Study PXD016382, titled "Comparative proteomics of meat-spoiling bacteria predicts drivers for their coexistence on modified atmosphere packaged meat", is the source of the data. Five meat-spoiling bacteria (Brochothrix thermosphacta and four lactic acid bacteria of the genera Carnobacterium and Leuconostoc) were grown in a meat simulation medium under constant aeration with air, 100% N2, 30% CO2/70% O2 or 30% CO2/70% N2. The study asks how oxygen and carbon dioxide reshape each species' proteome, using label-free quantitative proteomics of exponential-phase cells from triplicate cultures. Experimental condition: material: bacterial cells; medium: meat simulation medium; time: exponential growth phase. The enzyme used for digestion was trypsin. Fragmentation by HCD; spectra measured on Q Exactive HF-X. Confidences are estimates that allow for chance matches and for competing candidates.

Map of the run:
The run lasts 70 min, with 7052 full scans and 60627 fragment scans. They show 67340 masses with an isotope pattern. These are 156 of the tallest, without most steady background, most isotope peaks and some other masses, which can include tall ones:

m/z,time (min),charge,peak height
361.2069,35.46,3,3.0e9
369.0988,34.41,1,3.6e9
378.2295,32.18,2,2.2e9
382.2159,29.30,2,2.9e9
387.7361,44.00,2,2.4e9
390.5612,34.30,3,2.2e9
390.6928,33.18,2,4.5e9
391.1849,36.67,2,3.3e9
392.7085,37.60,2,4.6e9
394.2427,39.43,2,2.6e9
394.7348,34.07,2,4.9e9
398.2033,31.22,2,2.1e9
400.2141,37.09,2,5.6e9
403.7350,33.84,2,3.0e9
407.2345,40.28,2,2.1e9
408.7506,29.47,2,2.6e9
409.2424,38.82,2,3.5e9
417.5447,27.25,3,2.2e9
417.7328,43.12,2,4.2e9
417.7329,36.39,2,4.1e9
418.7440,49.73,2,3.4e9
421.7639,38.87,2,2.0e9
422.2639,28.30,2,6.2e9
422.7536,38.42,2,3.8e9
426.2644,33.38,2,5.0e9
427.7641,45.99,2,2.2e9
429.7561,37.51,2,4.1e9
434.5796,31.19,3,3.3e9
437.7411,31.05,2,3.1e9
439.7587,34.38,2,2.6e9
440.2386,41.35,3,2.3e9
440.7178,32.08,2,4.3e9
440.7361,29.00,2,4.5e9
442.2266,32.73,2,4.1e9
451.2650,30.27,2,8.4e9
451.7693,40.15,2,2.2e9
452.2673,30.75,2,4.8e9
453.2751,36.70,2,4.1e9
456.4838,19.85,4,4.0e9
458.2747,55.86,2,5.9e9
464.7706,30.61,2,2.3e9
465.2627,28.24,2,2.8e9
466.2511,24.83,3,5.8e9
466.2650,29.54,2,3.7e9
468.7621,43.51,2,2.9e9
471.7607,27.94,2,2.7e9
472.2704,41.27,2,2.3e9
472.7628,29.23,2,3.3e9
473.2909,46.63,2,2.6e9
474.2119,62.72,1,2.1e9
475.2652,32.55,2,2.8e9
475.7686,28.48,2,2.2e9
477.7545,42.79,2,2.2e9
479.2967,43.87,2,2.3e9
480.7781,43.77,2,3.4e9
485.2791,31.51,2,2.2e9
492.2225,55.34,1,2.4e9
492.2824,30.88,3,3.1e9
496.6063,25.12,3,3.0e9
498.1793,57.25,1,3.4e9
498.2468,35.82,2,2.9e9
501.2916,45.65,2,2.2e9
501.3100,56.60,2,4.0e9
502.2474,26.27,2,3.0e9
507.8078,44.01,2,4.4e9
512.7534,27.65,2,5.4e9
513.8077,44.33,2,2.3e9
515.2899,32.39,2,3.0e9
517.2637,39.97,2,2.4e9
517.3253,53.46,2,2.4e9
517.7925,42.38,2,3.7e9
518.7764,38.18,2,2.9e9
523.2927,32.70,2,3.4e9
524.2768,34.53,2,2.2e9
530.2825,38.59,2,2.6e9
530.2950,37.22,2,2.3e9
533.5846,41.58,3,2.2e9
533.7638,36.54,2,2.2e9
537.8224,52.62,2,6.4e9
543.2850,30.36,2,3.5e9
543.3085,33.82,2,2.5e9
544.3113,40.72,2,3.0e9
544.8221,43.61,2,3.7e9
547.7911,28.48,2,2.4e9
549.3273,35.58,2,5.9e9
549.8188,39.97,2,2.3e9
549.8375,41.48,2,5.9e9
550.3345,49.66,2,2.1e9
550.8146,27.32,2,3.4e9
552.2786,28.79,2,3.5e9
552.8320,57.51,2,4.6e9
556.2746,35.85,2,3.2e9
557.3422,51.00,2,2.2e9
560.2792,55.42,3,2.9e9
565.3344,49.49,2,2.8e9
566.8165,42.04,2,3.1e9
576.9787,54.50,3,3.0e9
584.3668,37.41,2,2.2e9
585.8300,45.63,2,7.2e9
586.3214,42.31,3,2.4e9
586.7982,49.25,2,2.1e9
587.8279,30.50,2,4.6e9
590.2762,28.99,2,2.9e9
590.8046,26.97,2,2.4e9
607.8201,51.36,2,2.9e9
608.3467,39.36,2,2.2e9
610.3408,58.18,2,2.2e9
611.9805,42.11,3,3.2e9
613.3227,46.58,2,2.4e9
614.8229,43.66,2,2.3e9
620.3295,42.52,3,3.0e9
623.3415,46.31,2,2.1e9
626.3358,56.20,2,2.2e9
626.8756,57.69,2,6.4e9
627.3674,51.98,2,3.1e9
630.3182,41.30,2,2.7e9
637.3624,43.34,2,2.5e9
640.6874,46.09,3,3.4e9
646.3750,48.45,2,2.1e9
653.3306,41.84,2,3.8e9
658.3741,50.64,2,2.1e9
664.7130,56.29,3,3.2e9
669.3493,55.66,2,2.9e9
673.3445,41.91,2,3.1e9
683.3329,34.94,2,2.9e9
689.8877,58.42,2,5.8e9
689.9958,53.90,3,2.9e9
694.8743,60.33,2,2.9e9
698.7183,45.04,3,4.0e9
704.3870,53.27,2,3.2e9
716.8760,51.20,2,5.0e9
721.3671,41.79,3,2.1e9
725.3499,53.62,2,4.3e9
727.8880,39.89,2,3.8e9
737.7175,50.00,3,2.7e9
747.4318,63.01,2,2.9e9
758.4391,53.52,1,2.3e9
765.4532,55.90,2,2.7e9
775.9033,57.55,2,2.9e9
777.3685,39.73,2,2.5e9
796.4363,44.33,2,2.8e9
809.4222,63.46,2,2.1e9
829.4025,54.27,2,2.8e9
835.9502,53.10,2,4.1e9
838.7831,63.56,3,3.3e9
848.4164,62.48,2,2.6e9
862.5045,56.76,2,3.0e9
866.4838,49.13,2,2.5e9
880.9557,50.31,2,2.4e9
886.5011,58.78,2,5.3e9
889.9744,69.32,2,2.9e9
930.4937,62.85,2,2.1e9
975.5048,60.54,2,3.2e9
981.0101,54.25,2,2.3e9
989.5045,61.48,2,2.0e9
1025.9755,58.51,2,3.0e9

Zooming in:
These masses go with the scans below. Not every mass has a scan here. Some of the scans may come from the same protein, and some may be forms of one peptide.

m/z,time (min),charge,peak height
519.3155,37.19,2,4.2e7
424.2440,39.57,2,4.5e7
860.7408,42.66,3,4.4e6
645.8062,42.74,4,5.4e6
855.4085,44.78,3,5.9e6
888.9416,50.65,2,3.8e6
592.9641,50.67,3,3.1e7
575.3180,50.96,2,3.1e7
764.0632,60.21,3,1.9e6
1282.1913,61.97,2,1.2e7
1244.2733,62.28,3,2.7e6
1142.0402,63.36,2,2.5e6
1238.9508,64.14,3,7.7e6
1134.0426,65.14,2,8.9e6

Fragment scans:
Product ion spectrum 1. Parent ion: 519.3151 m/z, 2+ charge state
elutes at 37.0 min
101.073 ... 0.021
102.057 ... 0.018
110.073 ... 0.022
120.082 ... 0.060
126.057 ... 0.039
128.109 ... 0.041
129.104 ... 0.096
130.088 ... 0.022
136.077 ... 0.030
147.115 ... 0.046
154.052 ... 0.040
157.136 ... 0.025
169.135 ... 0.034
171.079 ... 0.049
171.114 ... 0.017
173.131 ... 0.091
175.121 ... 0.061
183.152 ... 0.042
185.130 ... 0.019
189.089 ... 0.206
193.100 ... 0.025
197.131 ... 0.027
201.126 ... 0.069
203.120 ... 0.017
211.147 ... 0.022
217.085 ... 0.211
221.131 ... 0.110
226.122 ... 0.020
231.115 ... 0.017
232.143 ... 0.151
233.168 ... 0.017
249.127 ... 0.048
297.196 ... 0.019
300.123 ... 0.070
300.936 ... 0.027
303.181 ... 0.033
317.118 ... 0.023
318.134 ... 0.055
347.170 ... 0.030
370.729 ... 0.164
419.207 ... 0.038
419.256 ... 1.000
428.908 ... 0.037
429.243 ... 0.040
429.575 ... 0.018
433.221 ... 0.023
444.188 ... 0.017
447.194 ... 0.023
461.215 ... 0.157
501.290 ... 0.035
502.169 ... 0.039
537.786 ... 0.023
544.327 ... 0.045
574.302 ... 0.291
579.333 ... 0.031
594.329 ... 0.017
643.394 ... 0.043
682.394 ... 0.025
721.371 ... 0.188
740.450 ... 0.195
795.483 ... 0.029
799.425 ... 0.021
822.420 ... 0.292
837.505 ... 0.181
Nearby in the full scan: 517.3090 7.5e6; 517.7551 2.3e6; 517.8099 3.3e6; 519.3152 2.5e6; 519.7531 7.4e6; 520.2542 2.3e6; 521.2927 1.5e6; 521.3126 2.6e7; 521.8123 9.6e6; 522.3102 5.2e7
Fragment annotation: imm Q (101.073), a2 (173.131), y1 (175.121), b2 (201.126), y2 (303.181), y6²⁺ (370.729), y7²⁺ (419.256), y4 (544.327), y5 (643.394), y6 (740.450), y7 (837.505)
Potential peptides:
1. VTPPVQIQR (99%)
Likely interfering peptide: SETFLNDGR [z=2] - b2 (217.085), y2 (232.143), b3 (318.134), y3 (347.170), y4 (461.215), y5 (574.302), y6 (721.371), y7 (822.420)

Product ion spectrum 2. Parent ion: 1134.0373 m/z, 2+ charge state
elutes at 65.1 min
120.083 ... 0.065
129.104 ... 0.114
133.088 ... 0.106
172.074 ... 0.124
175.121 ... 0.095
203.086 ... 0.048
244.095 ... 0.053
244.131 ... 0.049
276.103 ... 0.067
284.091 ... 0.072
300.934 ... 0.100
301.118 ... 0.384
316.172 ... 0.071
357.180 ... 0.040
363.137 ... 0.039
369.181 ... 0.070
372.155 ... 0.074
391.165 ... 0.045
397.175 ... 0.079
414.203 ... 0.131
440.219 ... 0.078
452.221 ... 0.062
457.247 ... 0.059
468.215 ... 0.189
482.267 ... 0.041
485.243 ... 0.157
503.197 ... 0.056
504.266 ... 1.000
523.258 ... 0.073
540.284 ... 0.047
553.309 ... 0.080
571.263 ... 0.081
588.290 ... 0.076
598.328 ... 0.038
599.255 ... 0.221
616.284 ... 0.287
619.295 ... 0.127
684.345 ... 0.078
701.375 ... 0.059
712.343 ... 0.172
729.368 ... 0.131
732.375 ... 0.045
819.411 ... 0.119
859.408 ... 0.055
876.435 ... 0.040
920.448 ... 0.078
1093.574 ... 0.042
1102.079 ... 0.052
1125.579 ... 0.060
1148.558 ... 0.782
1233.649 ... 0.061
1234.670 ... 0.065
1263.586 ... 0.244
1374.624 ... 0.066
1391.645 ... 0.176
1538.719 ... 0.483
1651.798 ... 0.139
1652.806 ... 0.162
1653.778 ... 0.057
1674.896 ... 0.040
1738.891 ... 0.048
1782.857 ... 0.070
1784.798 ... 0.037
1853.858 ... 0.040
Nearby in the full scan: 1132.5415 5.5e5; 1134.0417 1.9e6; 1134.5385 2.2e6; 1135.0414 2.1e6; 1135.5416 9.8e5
Fragment annotation: imm F (120.083), b2 (172.074), y1 (175.121), internal AM (203.086), internal NE (244.095), b3-NH3 (284.091), b3 (301.118), internal IAM (316.172), internal NEI (357.180), internal FQD (391.165), b4-NH3 (397.175), b4 (414.203), a5 (457.247), b5-NH3 (468.215), b5 (485.243), y4 (504.266), a6 (588.290), b6-NH3 (599.255), b6 (616.284), y5 (619.295), a7 (701.375), b7-NH3 (712.343), b7 (729.368), y6 (732.375), y7 (819.411), b8-NH3 (859.408), b8 (876.435), y10 (1148.558), y11 (1263.586), y12-NH3 (1374.624), y12 (1391.645), y13 (1538.719), y14 (1651.798), y14 13C (1652.806), y15 (1782.857)
Potential peptides:
1. GNEIAMIFQDPMTSLDPTMR (90%)

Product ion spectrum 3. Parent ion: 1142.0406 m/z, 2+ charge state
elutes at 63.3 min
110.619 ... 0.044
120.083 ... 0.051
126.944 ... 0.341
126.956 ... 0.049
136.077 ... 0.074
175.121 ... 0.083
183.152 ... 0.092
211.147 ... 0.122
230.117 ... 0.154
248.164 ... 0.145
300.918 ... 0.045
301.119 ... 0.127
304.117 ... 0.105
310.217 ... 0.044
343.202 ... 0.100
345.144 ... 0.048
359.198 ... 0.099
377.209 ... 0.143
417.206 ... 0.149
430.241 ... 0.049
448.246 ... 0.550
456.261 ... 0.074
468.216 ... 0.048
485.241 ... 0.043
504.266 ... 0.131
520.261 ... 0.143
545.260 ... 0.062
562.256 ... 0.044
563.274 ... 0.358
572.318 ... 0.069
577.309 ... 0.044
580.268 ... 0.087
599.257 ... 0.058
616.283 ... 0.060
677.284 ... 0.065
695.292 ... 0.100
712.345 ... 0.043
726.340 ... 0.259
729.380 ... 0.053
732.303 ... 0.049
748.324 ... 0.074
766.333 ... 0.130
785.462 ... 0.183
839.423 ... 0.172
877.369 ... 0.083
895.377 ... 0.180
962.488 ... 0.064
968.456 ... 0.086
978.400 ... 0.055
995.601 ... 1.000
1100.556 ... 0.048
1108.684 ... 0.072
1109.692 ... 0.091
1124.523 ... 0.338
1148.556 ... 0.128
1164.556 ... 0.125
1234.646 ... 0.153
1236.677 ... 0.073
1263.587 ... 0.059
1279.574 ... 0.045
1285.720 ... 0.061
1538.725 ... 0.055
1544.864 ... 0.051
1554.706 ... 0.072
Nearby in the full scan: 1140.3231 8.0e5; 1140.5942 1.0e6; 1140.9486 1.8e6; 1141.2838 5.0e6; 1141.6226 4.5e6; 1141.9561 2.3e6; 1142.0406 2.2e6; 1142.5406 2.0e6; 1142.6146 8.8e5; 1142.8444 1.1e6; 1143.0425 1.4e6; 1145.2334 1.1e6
Fragment annotation: imm F (120.083), y1 (175.121), b3 (301.119), b5-NH3 (468.216), b5 (485.241), y4 (504.266), b6-NH3 (599.257), b6 (616.283), b7-NH3 (712.345), y10-CH4SO (1100.556), y10 (1164.556), y11 (1279.574), y13 (1554.706)
Potential peptides:
1. GNEIAMIFQDPM[Oxidation]TSLDPTMR (50%)
2. GNEIAMIFQDPMTSLDPTM[Oxidation]R (40%)

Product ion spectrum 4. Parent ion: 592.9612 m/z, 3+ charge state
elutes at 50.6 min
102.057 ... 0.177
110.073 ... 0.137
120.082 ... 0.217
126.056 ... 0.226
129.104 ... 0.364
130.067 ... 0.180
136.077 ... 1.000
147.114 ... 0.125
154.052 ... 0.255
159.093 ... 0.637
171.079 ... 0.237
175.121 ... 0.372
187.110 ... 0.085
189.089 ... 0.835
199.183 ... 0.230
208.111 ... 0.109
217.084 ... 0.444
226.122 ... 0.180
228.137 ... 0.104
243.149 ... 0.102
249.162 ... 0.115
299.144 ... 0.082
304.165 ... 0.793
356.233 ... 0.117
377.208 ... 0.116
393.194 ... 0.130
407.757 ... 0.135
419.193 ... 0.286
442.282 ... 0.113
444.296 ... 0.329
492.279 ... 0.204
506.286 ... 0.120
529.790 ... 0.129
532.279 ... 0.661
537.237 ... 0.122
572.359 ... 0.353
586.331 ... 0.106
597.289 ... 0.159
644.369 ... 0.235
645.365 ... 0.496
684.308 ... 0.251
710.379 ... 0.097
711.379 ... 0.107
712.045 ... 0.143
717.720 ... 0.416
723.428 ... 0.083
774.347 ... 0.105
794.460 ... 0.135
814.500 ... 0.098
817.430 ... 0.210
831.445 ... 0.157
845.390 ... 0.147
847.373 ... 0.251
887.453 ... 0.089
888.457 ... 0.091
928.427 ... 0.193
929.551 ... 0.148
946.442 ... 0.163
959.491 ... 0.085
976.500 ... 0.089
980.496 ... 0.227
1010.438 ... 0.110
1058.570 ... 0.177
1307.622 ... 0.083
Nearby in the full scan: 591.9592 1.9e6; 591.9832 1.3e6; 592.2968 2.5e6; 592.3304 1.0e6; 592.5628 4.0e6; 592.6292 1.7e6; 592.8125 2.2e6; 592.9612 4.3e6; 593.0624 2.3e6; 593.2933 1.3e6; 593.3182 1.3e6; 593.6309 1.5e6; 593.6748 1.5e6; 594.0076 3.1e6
Fragment annotation: imm E (102.057), imm H (110.073), imm Y (136.077), imm W (159.093), y1 (175.121), b2 (187.110), y2 (304.165), y3 (419.193), y4 (532.279), y5 (645.365), b7 (774.347), y6 (831.445), b8 (845.390), b9-H2O (928.427), b9 (946.442)
Potential peptides:
1. VSDTHYAATWLLDER (90%)
Likely interfering peptide: SEGFIRDVEYIEDNKQGVIR [z=4] - b2 (217.084), y4 (444.296), y5 (572.359), y7 (814.500), y9 (1058.570)

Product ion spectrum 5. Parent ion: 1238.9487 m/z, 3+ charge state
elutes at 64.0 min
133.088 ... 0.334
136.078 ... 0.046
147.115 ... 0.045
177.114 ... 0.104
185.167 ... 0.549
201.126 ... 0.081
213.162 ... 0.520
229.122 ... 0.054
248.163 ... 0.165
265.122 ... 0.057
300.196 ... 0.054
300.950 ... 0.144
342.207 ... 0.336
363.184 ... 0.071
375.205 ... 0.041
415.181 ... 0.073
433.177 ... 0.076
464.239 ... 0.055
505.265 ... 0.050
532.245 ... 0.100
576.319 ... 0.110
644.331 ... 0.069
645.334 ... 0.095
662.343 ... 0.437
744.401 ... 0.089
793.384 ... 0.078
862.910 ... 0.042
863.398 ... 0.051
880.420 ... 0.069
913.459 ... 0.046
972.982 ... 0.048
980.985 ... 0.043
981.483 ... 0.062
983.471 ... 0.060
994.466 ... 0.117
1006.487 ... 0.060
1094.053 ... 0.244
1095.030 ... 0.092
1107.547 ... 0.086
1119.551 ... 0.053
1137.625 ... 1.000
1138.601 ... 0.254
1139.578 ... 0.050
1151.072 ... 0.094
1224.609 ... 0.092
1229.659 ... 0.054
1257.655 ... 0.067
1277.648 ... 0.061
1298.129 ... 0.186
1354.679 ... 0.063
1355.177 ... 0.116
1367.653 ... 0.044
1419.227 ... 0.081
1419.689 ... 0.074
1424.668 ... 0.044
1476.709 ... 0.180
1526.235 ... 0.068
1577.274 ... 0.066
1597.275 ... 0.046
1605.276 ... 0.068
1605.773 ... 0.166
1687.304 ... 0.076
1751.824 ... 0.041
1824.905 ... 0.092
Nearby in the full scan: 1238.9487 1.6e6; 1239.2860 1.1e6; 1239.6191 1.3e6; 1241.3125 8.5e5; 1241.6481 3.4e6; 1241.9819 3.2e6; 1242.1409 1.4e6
Fragment annotation: imm Y (136.078), y1 (147.115), a2 (185.167), internal TV (201.126), b2 (213.162), internal VE (229.122), y2 (248.163), internal YT (265.122), b3 (342.207), y3 (363.184), y4 (464.239), b4 (505.265), y6-H2O (644.331), b6-H2O (645.334), y6 (662.343), b7-H2O (744.401), y7 (793.384), y8-NH3 (863.398), y8 (880.420), y17-NH3²⁺ (972.982), y17²⁺ (981.483), y9 (994.466), b9 (1006.487), y19²⁺ (1094.053), y10 (1107.547), b10 (1119.551), y20²⁺ (1151.072), y21²⁺ (1224.609), y12 (1277.648), y22²⁺ (1298.129), y23²⁺ (1354.679), y23²⁺ 13C (1355.177), y24²⁺ (1419.227), y25²⁺ (1476.709), y26²⁺ (1526.235), y28²⁺ (1605.276), y28²⁺ 13C (1605.773), y16 (1824.905)
Potential peptides:
1. IVEYGTVDEIFFNPQHPYTWGLLNSMPTTDTK picked at isotope +1 (99%)

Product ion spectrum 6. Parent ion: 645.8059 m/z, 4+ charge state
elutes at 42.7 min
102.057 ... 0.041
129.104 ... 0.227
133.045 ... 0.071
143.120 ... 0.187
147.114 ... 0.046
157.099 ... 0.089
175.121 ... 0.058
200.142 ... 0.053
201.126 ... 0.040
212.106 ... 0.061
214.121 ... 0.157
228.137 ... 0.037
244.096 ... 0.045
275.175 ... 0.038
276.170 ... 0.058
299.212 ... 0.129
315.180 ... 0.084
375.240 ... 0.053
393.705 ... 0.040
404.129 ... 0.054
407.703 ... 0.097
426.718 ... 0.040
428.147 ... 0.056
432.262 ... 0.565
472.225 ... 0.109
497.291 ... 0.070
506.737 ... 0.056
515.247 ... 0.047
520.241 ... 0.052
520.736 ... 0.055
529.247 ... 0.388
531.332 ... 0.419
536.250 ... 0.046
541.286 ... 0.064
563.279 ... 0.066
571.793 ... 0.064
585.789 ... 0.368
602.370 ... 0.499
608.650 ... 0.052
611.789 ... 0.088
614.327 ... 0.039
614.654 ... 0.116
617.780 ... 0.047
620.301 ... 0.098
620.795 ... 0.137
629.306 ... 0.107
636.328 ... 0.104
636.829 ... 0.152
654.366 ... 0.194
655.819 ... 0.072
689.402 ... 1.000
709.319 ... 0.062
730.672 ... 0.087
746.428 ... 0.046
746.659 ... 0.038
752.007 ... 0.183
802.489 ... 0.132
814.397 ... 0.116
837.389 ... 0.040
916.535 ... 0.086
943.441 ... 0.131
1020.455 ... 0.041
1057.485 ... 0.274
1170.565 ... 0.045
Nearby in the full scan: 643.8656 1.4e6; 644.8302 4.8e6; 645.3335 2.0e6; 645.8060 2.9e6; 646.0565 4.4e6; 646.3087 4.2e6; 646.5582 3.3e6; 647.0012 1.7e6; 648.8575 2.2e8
Fragment annotation: imm E (102.057), a2 (129.104), b2 (157.099), y1 (175.121), b3 (214.121), y3-CH4SO (315.180), y9²⁺ (536.250), y10²⁺ (617.780), y6 (709.319), y19³⁺ (752.007), y10-CH4SO (1170.565)
Potential peptides:
1. GVGIPNAEEHINDYPHQWSGGM[Oxidation]R (90%)

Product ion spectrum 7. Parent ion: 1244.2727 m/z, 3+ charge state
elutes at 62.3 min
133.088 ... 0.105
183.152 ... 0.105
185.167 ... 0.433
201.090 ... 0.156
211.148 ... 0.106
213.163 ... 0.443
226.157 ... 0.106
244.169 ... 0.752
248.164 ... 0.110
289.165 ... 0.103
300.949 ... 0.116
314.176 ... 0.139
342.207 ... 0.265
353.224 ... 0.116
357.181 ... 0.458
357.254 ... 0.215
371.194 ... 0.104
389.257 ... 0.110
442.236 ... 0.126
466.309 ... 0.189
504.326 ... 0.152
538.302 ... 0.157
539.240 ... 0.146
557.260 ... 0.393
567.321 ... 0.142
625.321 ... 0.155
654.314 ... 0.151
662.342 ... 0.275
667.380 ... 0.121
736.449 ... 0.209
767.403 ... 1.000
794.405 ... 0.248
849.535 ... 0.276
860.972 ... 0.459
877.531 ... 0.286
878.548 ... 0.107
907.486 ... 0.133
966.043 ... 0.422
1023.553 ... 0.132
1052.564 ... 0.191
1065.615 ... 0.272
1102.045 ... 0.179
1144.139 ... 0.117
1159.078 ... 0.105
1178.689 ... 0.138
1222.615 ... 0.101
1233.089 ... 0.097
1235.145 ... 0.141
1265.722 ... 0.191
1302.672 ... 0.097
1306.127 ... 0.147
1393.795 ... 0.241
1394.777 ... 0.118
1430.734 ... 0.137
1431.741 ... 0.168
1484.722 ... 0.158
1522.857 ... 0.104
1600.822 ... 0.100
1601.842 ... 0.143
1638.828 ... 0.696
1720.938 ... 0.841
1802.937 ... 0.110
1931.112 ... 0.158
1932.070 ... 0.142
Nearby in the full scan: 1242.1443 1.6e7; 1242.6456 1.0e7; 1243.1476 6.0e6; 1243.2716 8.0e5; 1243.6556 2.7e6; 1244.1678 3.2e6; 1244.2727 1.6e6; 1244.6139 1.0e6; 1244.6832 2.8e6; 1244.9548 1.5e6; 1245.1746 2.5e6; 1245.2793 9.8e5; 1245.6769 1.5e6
Fragment annotation: a2 (185.167), b2 (213.163), y2 (248.164), b3 (342.207), y6 (662.342), y19²⁺ (1102.045), y20²⁺ (1159.078), precursor-CH4SO³⁺ (1222.615), y22²⁺ (1306.127), y25²⁺ (1484.722)
Potential peptides:
1. IVEYGTVDEIFFNPQHPYTWGLLNSM[Oxidation]PTTDTK picked at isotope +1 (40%)
2. IVEYGTVDEIFFNPQHPYTW[Oxidation]GLLNSMPTTDTK picked at isotope +1 (10%)
3. IVEYGTVDEIFFN[Deamidated]PQHPYTWGLLNSM[Oxidation]PTTDTK (5%)
4. something unlisted (45%)

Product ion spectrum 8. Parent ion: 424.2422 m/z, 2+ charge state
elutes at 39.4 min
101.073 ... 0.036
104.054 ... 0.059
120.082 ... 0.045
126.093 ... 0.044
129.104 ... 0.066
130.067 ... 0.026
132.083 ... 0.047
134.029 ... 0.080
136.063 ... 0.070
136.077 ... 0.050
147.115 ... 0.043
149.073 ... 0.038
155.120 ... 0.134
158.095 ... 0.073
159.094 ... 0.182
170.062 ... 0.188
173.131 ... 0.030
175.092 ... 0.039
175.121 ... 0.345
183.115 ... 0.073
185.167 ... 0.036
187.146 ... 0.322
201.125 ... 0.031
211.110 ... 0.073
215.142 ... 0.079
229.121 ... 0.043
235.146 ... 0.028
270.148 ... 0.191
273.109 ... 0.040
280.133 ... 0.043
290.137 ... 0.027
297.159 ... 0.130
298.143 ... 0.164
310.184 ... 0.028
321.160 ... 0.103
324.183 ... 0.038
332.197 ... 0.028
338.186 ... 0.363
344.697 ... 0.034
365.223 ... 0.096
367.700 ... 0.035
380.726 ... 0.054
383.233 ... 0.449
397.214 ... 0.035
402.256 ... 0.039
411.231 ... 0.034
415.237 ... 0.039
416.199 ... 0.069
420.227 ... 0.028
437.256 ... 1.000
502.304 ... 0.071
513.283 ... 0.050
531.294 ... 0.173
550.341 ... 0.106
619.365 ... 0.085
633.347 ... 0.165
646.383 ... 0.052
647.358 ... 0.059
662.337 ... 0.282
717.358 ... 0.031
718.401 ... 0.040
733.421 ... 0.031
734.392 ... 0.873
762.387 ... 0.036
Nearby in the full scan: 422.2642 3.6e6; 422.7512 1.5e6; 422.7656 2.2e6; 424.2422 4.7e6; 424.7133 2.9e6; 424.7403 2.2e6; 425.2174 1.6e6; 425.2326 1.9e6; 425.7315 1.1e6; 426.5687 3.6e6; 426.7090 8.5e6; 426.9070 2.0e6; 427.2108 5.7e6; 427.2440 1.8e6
Fragment annotation: imm M (104.054), y1-H2O (129.104), y1 (147.115), a2 (187.146), y2-NH3 (201.125), b2 (215.142), y3 (332.197), precursor-H2O²⁺ (415.237), y5 (502.304), y6 (633.347)
Potential peptides:
1. TLMGLNAK (90%)

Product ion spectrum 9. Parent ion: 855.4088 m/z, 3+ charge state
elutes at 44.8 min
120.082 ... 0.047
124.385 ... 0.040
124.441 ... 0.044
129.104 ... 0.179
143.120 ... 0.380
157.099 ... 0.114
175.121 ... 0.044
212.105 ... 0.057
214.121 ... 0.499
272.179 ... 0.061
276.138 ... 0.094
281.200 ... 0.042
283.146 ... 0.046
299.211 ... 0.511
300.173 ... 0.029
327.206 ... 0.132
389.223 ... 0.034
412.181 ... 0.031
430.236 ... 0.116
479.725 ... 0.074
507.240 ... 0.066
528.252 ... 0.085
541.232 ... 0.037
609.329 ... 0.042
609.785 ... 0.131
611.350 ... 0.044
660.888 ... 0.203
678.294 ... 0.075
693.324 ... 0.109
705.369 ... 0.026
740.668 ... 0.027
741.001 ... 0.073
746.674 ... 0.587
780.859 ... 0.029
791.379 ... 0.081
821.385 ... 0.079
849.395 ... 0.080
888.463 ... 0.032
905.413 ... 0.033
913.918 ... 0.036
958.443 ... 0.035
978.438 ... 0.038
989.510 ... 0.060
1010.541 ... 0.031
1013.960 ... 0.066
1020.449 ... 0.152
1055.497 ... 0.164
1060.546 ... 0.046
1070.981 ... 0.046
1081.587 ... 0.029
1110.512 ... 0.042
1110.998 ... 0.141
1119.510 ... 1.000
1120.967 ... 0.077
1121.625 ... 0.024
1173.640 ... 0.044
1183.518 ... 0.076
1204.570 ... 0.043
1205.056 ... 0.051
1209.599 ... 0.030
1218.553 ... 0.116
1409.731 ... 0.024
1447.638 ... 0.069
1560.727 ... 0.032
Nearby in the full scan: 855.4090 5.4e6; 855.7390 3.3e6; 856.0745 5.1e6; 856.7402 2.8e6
Against scan 6, the neutral mass is about 15.99 Da lighter. Shared peaks include scan 6's b2, b3 and y1. Moved by the same mass, divided by the ion's charge: scan 6's y6 to 693.324, y9²⁺ to 528.252, y10²⁺ to 609.785.
Fragment annotation: a2 (129.104), b2 (157.099), y1 (175.121), internal PN (212.105), b3 (214.121), internal PNA (283.146), a4 (299.211), b4 (327.206), y8²⁺ (479.725), y5 (507.240), y9²⁺ (528.252), internal PNAEE (541.232), y10²⁺ (609.785), internal PNAEEH (678.294), y6 (693.324), y13²⁺ (780.859), y7 (821.385), y14²⁺ (849.395), y15²⁺ (913.918), y8 (958.443), y16²⁺ (978.438), y17²⁺ (1013.960), y9 (1055.497), y18²⁺ (1070.981), y19-H2O²⁺ (1110.512), y19-NH3²⁺ (1110.998), y19²⁺ (1119.510), y21²⁺ (1204.570), y10 (1218.553), y12 (1447.638), y13 (1560.727)
Potential peptides:
1. GVGIPNAEEHINDYPHQWSGGMR (99%)

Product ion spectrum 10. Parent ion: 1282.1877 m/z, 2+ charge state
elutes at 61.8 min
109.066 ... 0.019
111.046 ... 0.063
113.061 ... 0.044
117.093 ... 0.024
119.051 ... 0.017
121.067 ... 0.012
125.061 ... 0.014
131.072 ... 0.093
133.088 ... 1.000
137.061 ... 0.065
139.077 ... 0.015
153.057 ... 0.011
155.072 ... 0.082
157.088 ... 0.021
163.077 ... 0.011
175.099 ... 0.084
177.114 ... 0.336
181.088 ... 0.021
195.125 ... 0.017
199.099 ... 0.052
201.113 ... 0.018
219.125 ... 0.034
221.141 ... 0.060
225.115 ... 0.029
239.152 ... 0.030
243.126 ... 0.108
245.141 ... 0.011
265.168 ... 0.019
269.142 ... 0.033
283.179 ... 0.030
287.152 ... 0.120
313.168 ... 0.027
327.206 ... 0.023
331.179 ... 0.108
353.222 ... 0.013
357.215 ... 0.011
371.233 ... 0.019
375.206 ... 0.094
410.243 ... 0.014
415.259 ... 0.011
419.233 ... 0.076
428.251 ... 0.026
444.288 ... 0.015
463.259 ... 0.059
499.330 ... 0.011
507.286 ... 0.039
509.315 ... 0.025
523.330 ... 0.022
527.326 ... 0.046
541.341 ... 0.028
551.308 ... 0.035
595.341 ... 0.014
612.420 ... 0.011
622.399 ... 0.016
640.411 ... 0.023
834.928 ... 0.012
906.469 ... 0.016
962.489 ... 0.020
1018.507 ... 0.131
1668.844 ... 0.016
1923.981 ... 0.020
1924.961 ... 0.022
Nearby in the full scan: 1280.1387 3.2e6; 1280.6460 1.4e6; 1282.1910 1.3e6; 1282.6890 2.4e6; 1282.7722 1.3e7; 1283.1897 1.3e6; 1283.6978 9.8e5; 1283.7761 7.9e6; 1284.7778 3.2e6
Fragment annotation: b4 (357.215), a6 (499.330), b6-H2O (509.315), b6 (527.326), a7 (612.420), b7-H2O (622.399), b7 (640.411), y16²⁺ (834.928), y19²⁺ (962.489), y10 (1018.507), y16 (1668.844), y19 (1923.981)
Potential peptides:
1. VGSLVAIPGTPPDLLDPPTGDAFASR (60%)
2. something unlisted (40%)

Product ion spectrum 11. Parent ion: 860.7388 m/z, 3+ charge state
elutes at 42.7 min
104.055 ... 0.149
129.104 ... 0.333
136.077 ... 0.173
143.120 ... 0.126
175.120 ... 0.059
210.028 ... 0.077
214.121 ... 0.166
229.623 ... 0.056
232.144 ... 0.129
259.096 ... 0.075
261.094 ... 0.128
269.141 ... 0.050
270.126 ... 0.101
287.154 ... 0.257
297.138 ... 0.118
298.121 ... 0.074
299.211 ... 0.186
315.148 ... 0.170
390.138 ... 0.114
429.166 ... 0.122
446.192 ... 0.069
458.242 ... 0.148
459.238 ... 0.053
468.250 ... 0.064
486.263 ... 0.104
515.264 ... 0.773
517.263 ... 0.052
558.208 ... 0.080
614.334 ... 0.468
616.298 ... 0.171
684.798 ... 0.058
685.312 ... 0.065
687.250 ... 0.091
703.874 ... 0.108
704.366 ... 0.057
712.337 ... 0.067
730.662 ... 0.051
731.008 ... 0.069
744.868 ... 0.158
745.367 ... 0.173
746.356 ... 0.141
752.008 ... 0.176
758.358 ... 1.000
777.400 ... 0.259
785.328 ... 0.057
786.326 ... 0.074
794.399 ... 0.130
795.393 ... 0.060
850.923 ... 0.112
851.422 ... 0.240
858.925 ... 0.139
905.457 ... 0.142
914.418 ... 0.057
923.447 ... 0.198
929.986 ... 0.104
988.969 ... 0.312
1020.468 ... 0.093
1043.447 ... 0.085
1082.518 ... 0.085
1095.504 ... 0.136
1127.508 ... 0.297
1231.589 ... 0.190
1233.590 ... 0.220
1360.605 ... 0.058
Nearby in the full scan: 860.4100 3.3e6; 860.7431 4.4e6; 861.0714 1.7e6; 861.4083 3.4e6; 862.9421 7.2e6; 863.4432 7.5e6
Relative to scan 9, the neutral mass is about 15.99 Da heavier. Shared peaks include that scan's b3 and y1. Moved by the same mass, divided by the ion's charge: that scan's y19²⁺ to 1127.508.
Fragment annotation: imm M (104.055), a2 (129.104), imm Y (136.077), y1 (175.120), b3 (214.121), b12²⁺ (616.298), b14-H2O²⁺ (746.356), b18-H2O²⁺ (1020.468), y19-CH4SO²⁺ (1095.504), y19²⁺ (1127.508), b12 (1231.589)
Potential peptides:
1. GVGIPNAEEHINDYPHQWSGGM[Oxidation]R (60%)
2. something unlisted (40%)

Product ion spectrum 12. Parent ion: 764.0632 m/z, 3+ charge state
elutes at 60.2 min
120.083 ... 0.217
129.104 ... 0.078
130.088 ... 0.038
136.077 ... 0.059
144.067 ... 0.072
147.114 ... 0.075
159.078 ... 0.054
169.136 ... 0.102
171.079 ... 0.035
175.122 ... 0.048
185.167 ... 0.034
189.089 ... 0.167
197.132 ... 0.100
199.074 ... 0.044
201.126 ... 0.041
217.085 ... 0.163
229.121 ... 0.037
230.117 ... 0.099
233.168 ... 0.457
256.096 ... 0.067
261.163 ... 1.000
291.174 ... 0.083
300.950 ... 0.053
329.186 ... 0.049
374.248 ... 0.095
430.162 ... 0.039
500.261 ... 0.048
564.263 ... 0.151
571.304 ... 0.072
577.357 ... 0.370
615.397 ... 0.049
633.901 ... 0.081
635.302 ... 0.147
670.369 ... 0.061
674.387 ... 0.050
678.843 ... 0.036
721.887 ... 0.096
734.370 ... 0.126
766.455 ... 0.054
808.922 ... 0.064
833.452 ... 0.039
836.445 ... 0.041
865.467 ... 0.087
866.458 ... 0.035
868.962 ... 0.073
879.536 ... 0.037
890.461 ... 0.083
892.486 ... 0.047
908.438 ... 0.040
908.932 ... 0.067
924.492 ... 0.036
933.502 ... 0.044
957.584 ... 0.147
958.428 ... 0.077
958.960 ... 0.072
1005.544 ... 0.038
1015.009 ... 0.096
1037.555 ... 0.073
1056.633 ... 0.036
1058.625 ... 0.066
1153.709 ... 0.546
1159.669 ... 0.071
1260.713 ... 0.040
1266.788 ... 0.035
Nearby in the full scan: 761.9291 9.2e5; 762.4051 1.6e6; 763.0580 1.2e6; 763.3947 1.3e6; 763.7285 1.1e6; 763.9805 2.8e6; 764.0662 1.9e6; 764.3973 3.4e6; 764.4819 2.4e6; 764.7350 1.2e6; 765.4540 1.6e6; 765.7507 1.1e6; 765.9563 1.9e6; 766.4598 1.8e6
Fragment annotation: imm F (120.083), y1 (175.122), a2 (189.089), b2-H2O (199.074), b2 (217.085), b3-H2O (256.096), internal IIF (374.248), b5-H2O (430.162), y5-CH4SO (500.261), y5 (564.263), y6-CH4SO (571.304), y6 (635.302), y7-CH4SO (670.369), y13²⁺ (678.843), y7 (734.370), y15²⁺ (808.922), y16²⁺ (865.467), y9 (890.461), y20²⁺ (1037.555)
Potential peptides:
1. DTGSSIIFITHDLGVVAGM[Oxidation]ANR (90%)

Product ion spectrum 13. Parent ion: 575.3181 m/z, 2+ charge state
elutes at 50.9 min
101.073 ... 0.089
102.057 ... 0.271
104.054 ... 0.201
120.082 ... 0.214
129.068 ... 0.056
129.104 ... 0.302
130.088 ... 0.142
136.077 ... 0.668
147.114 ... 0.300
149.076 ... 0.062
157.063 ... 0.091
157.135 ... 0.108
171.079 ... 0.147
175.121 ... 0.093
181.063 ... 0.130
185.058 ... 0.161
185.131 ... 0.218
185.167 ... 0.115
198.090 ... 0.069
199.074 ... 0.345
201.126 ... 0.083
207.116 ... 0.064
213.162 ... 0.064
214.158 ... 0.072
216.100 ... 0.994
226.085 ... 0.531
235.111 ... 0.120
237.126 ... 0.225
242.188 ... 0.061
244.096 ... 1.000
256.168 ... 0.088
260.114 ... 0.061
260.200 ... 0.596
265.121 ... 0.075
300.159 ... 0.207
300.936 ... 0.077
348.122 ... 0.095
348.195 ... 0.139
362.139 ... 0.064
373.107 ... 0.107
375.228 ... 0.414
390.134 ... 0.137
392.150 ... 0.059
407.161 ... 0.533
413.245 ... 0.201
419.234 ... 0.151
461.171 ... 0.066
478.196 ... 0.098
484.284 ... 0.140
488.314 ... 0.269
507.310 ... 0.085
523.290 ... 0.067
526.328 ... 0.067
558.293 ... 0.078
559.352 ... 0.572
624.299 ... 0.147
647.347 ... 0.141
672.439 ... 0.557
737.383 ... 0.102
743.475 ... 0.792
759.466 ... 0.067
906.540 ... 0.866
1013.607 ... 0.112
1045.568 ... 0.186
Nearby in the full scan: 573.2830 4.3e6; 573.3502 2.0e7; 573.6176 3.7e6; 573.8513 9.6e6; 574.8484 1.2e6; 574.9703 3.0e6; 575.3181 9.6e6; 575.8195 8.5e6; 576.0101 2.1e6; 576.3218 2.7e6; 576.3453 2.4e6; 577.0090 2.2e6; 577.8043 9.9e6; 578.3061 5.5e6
Fragment annotation: imm E (102.057), y1-H2O (129.104), y1-NH3 (130.088), imm Y (136.077), y1 (147.114), internal AL-CO (157.135), internal AL (185.131), internal YA-CO (207.116), a2 (216.100), b2-H2O (226.085), internal YA (235.111), y2-H2O (242.188), b2 (244.096), internal ALA (256.168), y2 (260.200), internal AID (300.159), internal YAL (348.195), y3 (375.228), b3-NH3 (390.134), b3 (407.161), internal LAID (413.245), internal YALA (419.234), b4-NH3 (461.171), b4 (478.196), y4 (488.314), y5 (559.352), y6 (672.439), y7 (743.475), y8 (906.540)
Potential peptides:
1. NEYALAIDLK (99%)

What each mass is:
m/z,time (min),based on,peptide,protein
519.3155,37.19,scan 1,VTPPVQIQR,ABC transporter ATP-binding protein (A0ABS7V1N6)
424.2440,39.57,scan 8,TLMGLNAK,ABC transporter ATP-binding protein (A0ABS7V1N6)
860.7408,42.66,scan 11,GVGIPNAEEHINDYPHQWSGGM[Oxidation]R (uncertain),"ABC transporter ATP-binding protein (A0ABS7V1N6), if the peptide is right"
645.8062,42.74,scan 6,GVGIPNAEEHINDYPHQWSGGM[Oxidation]R,ABC transporter ATP-binding protein (A0ABS7V1N6)
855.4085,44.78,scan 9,GVGIPNAEEHINDYPHQWSGGMR,ABC transporter ATP-binding protein (A0ABS7V1N6)
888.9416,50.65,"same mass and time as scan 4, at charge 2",VSDTHYAATWLLDER,ABC transporter ATP-binding protein (A0ABS7V1N6)
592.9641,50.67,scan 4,VSDTHYAATWLLDER,ABC transporter ATP-binding protein (A0ABS7V1N6)
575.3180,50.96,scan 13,NEYALAIDLK,ABC transporter ATP-binding protein (A0ABS7V1N6)
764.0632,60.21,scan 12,DTGSSIIFITHDLGVVAGM[Oxidation]ANR,ABC transporter ATP-binding protein (A0ABS7V1N6)
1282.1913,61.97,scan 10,VGSLVAIPGTPPDLLDPPTGDAFASR (uncertain),"ABC transporter ATP-binding protein (A0ABS7V1N6), if the peptide is right"
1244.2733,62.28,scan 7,IVEYGTVDEIFFNPQHPYTWGLLNSM[Oxidation]PTTDTK picked at isotope +1 (only a guess),"ABC transporter ATP-binding protein (A0ABS7V1N6), if the peptide is right"
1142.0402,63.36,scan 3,GNEIAMIFQDPM[Oxidation]TSLDPTMR (site uncertain),ABC transporter ATP-binding protein (A0ABS7V1N6)
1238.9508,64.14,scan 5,IVEYGTVDEIFFNPQHPYTWGLLNSMPTTDTK picked at isotope +1,ABC transporter ATP-binding protein (A0ABS7V1N6)
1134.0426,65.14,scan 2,GNEIAMIFQDPMTSLDPTMR,ABC transporter ATP-binding protein (A0ABS7V1N6)

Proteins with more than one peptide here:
- Scans 1, 2, 3, 4, 5, 6, 8, 9, 12 and 13: 8 peptides of ABC transporter ATP-binding protein (KIJ07_01300, A0ABS7V1N6). These scans cover residues 54-61, 91-110, 140-162, 205-226, 235-266, 293-302, 310-324 and 328-336 of its 351 residues. Scans 7, 10 and 11 may belong here too.